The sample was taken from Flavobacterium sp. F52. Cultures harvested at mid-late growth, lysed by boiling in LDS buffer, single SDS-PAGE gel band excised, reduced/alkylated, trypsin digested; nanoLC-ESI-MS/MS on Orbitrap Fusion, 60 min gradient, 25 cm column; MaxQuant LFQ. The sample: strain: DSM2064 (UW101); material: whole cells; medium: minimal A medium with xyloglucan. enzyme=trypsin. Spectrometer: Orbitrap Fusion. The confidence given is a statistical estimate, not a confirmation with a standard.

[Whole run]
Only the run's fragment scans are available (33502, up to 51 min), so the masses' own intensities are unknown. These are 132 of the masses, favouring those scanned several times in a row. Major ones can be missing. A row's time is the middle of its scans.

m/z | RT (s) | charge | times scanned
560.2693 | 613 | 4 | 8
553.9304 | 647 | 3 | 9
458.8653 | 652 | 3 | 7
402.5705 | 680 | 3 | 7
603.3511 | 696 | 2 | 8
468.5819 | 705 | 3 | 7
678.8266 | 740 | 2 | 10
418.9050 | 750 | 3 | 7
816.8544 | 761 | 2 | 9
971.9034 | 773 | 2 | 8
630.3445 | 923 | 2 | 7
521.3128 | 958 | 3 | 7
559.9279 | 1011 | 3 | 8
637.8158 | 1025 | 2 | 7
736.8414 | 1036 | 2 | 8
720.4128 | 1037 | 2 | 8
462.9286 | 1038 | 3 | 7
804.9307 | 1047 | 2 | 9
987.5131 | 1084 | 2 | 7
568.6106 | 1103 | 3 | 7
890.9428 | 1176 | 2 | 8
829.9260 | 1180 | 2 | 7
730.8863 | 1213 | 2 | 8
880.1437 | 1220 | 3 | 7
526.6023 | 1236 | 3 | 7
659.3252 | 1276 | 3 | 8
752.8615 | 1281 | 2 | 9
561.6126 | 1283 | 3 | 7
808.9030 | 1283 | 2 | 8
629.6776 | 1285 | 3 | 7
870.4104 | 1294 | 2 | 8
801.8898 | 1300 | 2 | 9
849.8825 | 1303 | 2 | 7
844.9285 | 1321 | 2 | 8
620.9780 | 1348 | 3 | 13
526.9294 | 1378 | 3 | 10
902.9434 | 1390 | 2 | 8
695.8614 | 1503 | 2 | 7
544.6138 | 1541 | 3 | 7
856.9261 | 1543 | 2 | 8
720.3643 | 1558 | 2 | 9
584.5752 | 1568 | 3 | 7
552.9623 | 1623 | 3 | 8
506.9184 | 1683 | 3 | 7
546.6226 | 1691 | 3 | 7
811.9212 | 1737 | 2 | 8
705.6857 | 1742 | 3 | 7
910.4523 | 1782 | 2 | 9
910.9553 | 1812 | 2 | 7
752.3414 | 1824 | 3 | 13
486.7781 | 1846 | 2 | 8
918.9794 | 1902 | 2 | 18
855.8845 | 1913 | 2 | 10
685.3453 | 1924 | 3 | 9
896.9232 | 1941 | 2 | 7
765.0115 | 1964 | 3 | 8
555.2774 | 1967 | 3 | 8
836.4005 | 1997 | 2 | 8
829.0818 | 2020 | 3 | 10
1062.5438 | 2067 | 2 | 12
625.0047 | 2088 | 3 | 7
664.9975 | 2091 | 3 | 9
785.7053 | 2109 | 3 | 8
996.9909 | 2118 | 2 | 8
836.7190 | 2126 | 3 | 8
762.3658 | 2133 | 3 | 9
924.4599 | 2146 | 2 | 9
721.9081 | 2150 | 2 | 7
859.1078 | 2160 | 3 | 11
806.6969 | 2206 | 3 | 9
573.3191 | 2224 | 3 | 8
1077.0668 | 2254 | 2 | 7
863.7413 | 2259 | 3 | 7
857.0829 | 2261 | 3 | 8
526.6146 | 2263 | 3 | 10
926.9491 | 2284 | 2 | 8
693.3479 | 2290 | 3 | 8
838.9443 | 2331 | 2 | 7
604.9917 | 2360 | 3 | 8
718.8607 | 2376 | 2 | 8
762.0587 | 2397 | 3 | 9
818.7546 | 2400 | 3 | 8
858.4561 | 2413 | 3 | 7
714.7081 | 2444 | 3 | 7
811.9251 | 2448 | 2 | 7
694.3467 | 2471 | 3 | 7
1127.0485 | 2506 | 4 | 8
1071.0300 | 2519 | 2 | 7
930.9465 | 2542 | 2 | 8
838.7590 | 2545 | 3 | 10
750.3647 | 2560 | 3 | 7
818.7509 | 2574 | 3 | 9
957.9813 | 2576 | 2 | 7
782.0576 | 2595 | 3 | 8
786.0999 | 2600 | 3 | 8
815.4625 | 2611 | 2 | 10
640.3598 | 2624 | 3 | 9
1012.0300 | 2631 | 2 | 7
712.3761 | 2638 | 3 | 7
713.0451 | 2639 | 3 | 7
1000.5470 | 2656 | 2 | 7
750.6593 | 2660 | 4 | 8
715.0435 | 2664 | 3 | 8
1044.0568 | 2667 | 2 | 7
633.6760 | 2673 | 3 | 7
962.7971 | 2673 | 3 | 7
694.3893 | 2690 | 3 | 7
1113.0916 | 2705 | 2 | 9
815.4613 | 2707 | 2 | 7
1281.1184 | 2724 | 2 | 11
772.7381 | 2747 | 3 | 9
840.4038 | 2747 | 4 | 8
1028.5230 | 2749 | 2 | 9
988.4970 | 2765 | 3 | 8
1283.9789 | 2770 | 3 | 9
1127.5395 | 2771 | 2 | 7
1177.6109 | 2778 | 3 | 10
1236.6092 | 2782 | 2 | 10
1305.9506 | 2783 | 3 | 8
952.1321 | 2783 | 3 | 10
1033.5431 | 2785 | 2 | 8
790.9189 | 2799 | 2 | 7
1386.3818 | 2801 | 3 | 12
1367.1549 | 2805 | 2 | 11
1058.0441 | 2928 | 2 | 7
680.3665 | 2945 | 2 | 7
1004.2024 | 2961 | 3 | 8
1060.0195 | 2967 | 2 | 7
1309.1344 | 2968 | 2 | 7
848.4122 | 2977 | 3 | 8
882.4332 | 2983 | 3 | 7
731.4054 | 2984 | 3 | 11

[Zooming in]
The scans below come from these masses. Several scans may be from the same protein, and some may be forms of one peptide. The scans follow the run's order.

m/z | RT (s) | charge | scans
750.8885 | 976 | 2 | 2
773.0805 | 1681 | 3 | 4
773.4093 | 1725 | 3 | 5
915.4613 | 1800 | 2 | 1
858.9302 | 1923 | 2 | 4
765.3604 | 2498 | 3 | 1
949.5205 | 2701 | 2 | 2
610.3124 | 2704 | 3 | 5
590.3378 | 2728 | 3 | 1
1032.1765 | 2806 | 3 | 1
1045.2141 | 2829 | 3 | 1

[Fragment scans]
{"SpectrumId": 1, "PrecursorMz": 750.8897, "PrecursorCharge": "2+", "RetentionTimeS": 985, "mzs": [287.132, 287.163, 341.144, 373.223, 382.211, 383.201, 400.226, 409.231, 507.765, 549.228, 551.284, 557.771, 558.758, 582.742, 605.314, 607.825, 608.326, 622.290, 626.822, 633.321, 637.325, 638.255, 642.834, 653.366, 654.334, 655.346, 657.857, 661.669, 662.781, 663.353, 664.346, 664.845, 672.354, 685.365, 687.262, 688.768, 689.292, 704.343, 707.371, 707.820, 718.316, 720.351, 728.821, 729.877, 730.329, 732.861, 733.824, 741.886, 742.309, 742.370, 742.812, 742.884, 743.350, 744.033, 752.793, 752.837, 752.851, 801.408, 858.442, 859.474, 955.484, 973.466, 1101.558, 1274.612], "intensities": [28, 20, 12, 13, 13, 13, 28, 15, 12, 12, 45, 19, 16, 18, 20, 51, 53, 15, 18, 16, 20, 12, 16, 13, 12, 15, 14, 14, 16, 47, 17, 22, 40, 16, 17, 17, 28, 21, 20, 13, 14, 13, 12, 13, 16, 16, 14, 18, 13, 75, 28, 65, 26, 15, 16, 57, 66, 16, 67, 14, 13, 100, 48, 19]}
Plausible peptides:
1. SAQIKDGENVIGNR (confidence 0.90)
Protein: Protein RecA (recA, A0A444W2D8, Flavobacterium anhuiense)
Annotation: y9 (973.47) | precursor-17(2+) (742.37) | y8 (858.44) | y11(2+)+i (608.33) | y11(2+) (607.83) | y10 (1101.56) | y10(2+) (551.28) | b3 (287.13) | y13(2+) (707.37) | precursor-18(2+) (741.89) | y7 (801.41) | y6-17 (655.35) | b4-18 (382.21)

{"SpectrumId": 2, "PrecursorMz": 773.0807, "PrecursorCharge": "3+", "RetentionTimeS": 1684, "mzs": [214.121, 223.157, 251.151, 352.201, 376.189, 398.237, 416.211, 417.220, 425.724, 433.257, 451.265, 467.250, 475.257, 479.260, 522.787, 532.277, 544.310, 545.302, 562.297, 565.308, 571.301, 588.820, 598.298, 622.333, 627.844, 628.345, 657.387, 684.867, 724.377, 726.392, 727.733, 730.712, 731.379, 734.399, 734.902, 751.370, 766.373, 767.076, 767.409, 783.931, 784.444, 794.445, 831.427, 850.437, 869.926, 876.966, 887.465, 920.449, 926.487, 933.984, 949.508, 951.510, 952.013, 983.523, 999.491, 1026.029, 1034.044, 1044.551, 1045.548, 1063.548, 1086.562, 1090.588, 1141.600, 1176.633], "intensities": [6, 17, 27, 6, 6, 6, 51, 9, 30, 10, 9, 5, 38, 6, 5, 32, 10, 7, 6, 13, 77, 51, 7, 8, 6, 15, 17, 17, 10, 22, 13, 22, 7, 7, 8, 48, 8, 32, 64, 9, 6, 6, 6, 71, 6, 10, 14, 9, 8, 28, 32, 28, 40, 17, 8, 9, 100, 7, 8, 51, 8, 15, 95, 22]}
Plausible peptides:
1. HITVNGEVVNIPSYHLKPGDK (confidence 0.99)
Protein: Small ribosomal subunit protein uS4 (rpsD, A0A1G5J9B9, Flavobacterium anhuiense)
Annotation: y19(2+) (1034.04) | y10 (1141.60) | y10(2+) (571.30) | b8 (850.44) | precursor-17(3+) (767.41) | b10 (1063.55) | y4 (416.21) | b11(2+) (588.82) | b7 (751.37) | b17(2+)+i (952.01) | b9(2+) (475.26) | b9 (949.51) | b10(2+) (532.28) | precursor-18(3+) (767.08) | b8(2+) (425.72) | y17(2+) (933.98) | b17(2+) (951.51) | b2 (251.15) | internal PSYHLK (726.39) | b11 (1176.63) | y12(2+) (684.87) | y6 (657.39) | a2 (223.16) | y18(2+) (983.52) | b12-18(2+) (628.35) | y20(2+) (1090.59) | b16(2+) (887.47) | b5 (565.31) | y5 (544.31) | y16(2+) (876.97) | b4-18 (433.26) | b4 (451.27) | y14(2+) (783.93) | y13(2+)+i (734.90) | b6 (622.33) | b10-18 (1045.55) | y13(2+) (734.40) | y9 (1044.55) | internal PSYHL (598.30) | y11(2+) (627.84) | y8(2+) (479.26) | y10-18(2+) (562.30) | b3 (352.20) | y7 (794.45) | b7(2+) (376.19)

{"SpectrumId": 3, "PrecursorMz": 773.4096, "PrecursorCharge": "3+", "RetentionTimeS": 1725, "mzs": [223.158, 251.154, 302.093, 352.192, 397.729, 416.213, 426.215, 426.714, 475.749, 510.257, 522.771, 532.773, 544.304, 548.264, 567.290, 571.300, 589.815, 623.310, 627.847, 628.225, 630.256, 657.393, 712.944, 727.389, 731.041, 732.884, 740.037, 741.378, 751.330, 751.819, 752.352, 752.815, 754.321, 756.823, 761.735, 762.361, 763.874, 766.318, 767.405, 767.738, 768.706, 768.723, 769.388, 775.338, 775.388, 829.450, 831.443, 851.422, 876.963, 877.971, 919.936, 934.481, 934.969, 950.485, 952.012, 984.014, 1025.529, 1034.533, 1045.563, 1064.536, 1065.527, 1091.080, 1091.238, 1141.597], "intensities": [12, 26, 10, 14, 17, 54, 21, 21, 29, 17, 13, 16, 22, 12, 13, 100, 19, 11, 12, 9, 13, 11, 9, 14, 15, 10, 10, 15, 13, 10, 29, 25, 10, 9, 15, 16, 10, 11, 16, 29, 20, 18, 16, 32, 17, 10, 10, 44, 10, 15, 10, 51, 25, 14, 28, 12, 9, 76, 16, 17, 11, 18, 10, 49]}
Compared with scan 2, this peptide measures about 0.99 Da heavier. Recurring here: that scan's b3, y4, y5, y6, y10, y10(2+), y11(2+) and y16(2+). Moved by the same mass, divided by the ion's charge: scan 2's b6 to 623.31, b7 to 752.35, b8 to 851.42, b8(2+) to 426.22, b9 to 950.49.
Plausible peptides:
1. HITVN(deam)GEVVNIPSYHLKPGDK (confidence 0.98)
Protein: Small ribosomal subunit protein uS4 (rpsD, A0A1G5J9B9, Flavobacterium anhuiense)
Annotation: y10(2+) (571.30) | y19(2+) (1034.53) | y4 (416.21) | y17(2+) (934.48) | y10 (1141.60) | b8 (851.42) | b7 (752.35) | b9(2+) (475.75) | precursor-17(3+) (767.74) | b17(2+) (952.01) | b2 (251.15) | y5 (544.30) | b8(2+)+i (426.71) | b8(2+) (426.22) | y20(2+) (1091.08) | b10 (1064.54) | y7(2+) (397.73) | precursor-18(3+) (767.41) | b10(2+) (532.77) | b9 (950.49) | b3 (352.19) | y9(2+) (522.77) | a2 (223.16) | y11(2+) (627.85) | y18(2+) (984.01) | y6 (657.39) | b6 (623.31) | y16(2+) (876.96) | y19-18(2+) (1025.53)

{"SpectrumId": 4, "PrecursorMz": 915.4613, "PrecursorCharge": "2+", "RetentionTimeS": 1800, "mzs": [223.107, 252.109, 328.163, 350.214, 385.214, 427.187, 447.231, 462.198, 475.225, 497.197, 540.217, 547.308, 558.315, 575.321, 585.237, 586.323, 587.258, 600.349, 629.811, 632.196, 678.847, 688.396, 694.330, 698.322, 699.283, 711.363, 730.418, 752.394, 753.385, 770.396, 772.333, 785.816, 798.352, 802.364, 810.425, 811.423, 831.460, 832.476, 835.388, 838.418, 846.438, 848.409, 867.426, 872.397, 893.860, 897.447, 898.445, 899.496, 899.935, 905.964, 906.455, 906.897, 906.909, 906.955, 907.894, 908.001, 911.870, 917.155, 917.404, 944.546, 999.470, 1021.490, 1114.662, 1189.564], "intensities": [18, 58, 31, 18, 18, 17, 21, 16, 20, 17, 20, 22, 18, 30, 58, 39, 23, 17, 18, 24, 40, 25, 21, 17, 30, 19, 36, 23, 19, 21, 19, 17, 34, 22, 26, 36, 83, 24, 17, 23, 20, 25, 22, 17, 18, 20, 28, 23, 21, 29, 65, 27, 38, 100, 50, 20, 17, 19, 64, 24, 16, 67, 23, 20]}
Plausible peptides:
1. HNFGENVSLTGVAGGTIR as its M+1 isotope (confidence 0.45)
Annotation: precursor-17(2+)+i (906.96) | y9 (831.46) | precursor-17(2+) (906.46) | b5 (585.24) | b2 (252.11) | y8 (730.42) | b7 (798.35) | b6 (699.28) | precursor-18(2+) (905.96) | y10 (944.55) | y17(2+) (846.44)

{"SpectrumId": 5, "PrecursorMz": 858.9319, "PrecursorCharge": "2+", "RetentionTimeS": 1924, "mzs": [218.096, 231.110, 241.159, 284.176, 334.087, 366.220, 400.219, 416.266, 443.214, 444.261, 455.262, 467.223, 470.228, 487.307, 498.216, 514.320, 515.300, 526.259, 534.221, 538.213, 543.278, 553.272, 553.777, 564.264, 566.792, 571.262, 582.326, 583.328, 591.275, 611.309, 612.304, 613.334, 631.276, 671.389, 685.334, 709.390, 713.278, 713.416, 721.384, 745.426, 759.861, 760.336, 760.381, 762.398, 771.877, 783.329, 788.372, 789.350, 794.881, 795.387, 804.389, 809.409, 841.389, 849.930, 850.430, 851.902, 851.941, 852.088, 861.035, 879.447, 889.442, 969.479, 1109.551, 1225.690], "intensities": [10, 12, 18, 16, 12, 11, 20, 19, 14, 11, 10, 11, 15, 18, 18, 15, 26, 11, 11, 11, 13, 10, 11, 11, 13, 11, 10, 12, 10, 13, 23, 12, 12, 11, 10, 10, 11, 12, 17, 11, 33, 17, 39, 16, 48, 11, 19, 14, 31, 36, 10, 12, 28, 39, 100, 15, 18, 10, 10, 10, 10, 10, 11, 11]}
Plausible peptides:
1. KAMLANMAC(cam)SLIEHK (confidence 0.90)
Protein: Large ribosomal subunit protein bL17 (rplQ, A0A1G5J9F7, Flavobacterium anhuiense)
Annotation: precursor-17(2+) (850.43) | precursor-18(2+) (849.93) | b7 (760.38) | y14(2+)+i (795.39) | y14(2+) (794.88) | b5 (515.30) | a4 (416.27) | a5 (487.31) | y2 (284.18) | b4 (444.26) | y12-17(2+) (685.33) | y6-17 (709.39)

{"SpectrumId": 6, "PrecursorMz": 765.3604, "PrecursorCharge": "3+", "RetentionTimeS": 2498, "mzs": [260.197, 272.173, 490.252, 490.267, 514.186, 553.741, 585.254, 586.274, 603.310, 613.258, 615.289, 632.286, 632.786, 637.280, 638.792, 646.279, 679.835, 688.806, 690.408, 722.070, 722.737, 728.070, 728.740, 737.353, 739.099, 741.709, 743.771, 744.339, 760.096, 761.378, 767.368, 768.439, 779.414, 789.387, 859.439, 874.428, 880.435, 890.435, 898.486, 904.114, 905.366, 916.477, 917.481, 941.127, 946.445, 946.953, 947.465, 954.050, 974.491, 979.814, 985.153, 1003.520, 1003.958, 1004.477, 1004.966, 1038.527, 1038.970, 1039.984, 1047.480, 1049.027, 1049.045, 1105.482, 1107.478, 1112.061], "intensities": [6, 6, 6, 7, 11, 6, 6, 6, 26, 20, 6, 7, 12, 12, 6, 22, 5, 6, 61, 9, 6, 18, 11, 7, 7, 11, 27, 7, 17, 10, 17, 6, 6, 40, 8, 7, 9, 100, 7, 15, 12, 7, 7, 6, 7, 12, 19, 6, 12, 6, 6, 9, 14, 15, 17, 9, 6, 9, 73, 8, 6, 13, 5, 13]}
Plausible peptides:
1. SLSN(deam)SSHVYEWITWNNDLK (confidence 0.90)
Protein: Small ribosomal subunit protein uS4 (rpsD, A0A1G5J9B9, Flavobacterium anhuiense)
Annotation: y7 (890.44) | y17(2+) (1047.48) | y6 (789.39) | y5 (603.31) | b11(2+) (646.28) | y16(2+) (1003.96) | b10 (1105.48) | y15(2+)+i (946.95) | b11-18(2+) (637.28) | y8 (1003.52) | b13-18(2+) (744.34) | y15(2+) (946.45) | y2 (260.20) | y17-17(2+) (1038.97) | y5-17 (586.27)

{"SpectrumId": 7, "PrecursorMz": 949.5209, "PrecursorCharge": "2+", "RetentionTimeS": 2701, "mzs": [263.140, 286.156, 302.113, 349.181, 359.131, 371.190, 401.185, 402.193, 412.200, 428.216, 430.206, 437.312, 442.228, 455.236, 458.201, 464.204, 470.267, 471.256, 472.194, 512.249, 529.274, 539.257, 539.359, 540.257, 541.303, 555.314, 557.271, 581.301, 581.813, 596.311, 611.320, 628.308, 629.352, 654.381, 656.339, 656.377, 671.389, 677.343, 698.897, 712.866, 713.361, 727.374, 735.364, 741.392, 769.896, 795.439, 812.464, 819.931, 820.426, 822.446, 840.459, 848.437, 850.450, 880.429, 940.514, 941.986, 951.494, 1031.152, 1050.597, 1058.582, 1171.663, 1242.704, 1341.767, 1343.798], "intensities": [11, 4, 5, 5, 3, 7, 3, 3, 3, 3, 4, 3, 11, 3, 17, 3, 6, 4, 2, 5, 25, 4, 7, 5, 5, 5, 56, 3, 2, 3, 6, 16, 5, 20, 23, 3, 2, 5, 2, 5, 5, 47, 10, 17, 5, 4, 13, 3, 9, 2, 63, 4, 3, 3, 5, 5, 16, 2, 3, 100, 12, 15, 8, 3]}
Plausible peptides:
1. VWDGVVALPIIGTLDSSR (confidence 0.99)
Annotation: y10 (1058.58) | b8 (840.46) | b5 (557.27) | b7 (727.37) | a5 (529.27) | b6 (656.34) | b4 (458.20) | y12 (1242.70) | a8 (812.46) | y11 (1171.66) | y7 (735.36) | y13 (1341.77) | internal DGVV (371.19) | precursor-18(2+) (940.51) | internal WD (302.11) | y3 (349.18) | a4 (430.21) | y8 (848.44) | b5-18 (539.26) | b2 (286.16) | internal LPII (437.31) | y4 (464.20) | b3 (401.19) | b10 (1050.60) | b8-18 (822.45) | y13(2+) (671.39)

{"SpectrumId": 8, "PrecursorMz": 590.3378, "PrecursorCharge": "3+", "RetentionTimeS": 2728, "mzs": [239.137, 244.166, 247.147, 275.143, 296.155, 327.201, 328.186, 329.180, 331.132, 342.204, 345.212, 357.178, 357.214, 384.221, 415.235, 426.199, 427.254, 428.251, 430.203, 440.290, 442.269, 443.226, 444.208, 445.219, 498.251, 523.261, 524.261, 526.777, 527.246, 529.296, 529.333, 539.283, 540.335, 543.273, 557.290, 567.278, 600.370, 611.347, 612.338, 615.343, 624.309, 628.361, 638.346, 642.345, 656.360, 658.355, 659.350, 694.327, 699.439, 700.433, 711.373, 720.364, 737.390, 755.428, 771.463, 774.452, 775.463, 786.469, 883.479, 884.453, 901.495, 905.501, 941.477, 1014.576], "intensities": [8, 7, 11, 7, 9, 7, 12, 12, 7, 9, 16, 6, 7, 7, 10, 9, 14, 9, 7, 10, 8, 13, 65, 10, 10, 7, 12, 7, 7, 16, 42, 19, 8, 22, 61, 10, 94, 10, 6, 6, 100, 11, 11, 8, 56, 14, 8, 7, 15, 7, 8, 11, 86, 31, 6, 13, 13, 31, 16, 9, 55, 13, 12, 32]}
Plausible peptides:
1. SGAIDIVVIDSVAALTPK (confidence 0.99)
Protein: Protein RecA (recA, A0A444W2D8, Flavobacterium anhuiense)
Annotation: y6 (600.37) | b5 (444.21) | b6 (557.29) | b7 (656.36) | y9 (901.50) | y5 (529.33) | y10 (1014.58) | y8 (786.47) | b8 (755.43) | b6-18 (539.28) | y3 (345.21) | y9-18 (883.48) | a6 (529.30) | y7 (699.44) | internal DIVV (427.25) | y3-17 (328.19) | b4 (329.18) | a7 (628.36) | b7-18 (638.35) | y4-18 (440.29) | internal IDI (342.20) | b5-18 (426.20) | y2 (244.17) | y3-18 (327.20) | internal AALT (357.21) | internal GAID (357.18)

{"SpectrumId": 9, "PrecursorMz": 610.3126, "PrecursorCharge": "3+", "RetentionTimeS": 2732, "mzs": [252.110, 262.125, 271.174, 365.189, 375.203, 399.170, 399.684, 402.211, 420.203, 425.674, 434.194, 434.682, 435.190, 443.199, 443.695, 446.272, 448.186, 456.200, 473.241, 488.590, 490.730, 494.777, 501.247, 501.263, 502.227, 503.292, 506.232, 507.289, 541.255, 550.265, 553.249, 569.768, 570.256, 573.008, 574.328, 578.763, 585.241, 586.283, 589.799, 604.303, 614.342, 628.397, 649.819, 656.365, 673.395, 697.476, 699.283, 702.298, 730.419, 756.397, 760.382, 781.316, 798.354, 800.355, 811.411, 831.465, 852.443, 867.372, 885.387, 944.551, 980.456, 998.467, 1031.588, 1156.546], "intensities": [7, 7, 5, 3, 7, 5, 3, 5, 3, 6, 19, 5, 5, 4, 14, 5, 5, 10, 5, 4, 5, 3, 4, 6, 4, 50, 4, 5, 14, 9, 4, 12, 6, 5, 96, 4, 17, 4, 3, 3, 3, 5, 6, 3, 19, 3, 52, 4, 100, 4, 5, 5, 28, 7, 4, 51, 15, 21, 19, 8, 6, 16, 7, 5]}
Plausible peptides:
1. HNFGENVSLTGVAGGTIR (confidence 0.99)
Annotation: y8 (730.42) | y6 (574.33) | b6 (699.28) | y9 (831.47) | y5 (503.29) | b7 (798.35) | b8-18 (867.37) | b8 (885.39) | y7 (673.40) | b8-18(2+) (434.19) | b5 (585.24) | b9 (998.47) | b10-18(2+) (541.26) | b11-18(2+) (569.77) | b4 (456.20) | b10(2+) (550.27) | y10 (944.55) | y11 (1031.59) | b2 (252.11) | b11-17(2+) (570.26) | b9-18 (980.46) | b9-18(2+) (490.73) | y11-18(2+) (507.29) | b11 (1156.55) | internal NFGE (448.19) | y4 (446.27) | b3 (399.17) | b8-17(2+) (434.68) | y2-17 (271.17) | b7-17 (781.32) | b11(2+) (578.76) | b8(2+) (443.20) | precursor-18(3+) (604.30) | y13-17(2+) (614.34) | y7-17 (656.37) | b7(2+) (399.68)

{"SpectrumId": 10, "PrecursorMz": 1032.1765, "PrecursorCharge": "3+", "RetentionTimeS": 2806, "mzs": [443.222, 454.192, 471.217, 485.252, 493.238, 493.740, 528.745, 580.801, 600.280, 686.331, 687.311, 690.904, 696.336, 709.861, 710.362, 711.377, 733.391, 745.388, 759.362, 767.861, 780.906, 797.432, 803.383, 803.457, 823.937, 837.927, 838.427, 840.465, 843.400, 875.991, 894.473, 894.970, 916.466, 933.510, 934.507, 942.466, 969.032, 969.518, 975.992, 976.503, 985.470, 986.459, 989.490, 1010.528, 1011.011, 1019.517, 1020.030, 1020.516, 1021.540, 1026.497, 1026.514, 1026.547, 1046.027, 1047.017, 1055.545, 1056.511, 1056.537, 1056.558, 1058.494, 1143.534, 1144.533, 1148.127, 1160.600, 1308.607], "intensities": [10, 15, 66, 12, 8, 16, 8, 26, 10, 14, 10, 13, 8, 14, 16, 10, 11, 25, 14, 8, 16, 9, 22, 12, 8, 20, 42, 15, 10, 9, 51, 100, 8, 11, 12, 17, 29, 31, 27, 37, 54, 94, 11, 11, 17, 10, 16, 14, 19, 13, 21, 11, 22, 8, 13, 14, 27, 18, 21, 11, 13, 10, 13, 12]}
Plausible peptides:
1. GIDGQPQFVISYIAANLYSAPTTSN(deam)YFR (confidence 0.80)
Annotation: y8 (986.46) | b5 (471.22) | y14(2+) (803.38) | b9 (942.47) | y8(2+) (493.74) | b5-17 (454.19) | y13-17(2+) (759.36) | precursor-17(3+) (1026.50) | b10 (1055.55) | y10 (1144.53) | y3 (485.25) | y4 (600.28) | y5 (687.31) | b8 (843.40) | y13(2+) (767.86) | b7 (696.34)

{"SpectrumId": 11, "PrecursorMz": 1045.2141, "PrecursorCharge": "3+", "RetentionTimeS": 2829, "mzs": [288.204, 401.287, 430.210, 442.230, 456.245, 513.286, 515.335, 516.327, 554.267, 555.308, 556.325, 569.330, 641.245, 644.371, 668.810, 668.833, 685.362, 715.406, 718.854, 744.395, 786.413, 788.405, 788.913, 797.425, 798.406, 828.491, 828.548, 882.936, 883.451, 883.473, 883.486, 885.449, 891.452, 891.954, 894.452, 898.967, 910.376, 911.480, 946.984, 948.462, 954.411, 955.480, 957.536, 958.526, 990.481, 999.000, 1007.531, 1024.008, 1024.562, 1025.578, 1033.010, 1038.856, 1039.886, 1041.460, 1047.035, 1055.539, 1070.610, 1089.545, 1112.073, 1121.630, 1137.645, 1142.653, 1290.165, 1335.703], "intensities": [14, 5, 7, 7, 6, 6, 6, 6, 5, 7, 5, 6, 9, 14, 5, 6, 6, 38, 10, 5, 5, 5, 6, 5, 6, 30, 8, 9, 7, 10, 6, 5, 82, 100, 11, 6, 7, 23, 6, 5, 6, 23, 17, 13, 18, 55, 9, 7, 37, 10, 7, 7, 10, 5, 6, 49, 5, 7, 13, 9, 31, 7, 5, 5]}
Plausible peptides:
1. LNVDIENLIISQPDNGEQALEIAENLIR (confidence 0.99)
Protein: Protein RecA (recA, A0A444W2D8, Flavobacterium anhuiense)
Annotation: y16(2+)+i (891.95) | y16(2+) (891.45) | y18(2+) (999.00) | y19(2+) (1055.54) | y6 (715.41) | b9 (1024.56) | b10 (1137.65) | y7 (828.49) | y17(2+) (955.48) | b8 (911.48) | y18-17(2+) (990.48) | y8 (957.54) | y5 (644.37) | y2 (288.20) | y20(2+) (1112.07) | b8-17 (894.45) | b9-17 (1007.53) | y16-17(2+) (882.94) | b4 (442.23) | b5 (555.31) | y4 (515.34) | b7 (798.41) | y19-17(2+) (1047.04) | a8 (883.49) | y17-17(2+) (946.98) | y9 (1070.61) | y23(2+) (1290.17) | y3 (401.29) | b12-17 (1335.70)

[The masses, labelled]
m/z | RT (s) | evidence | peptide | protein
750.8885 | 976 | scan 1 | SAQIKDGENVIGNR | recA
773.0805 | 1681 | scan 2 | HITVNGEVVNIPSYHLKPGDK | rpsD
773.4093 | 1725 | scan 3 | HITVN(deam)GEVVNIPSYHLKPGDK | rpsD
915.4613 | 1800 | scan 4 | HNFGENVSLTGVAGGTIR as its M+1 isotope (only a guess) | -
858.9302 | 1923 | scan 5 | KAMLANMAC(cam)SLIEHK | rplQ
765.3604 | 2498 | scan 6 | SLSN(deam)SSHVYEWITWNNDLK | rpsD
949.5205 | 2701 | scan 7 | VWDGVVALPIIGTLDSSR | -
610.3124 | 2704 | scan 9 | HNFGENVSLTGVAGGTIR | -
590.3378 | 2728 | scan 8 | SGAIDIVVIDSVAALTPK | recA
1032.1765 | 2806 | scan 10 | GIDGQPQFVISYIAANLYSAPTTSN(deam)YFR (uncertain) | -
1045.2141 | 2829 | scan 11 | LNVDIENLIISQPDNGEQALEIAENLIR | recA

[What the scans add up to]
- Scans 1, 8 and 11: 3 peptides of Protein RecA (recA, A0A444W2D8, Flavobacterium anhuiense). These scans cover residues 109-154 and 230-243 of its 335 residues.
- Scans 2, 3 and 6: 2 peptides of Small ribosomal subunit protein uS4 (rpsD, A0A1G5J9B9, Flavobacterium anhuiense). These scans cover residues 119-139 and 155-173 of its 201 residues.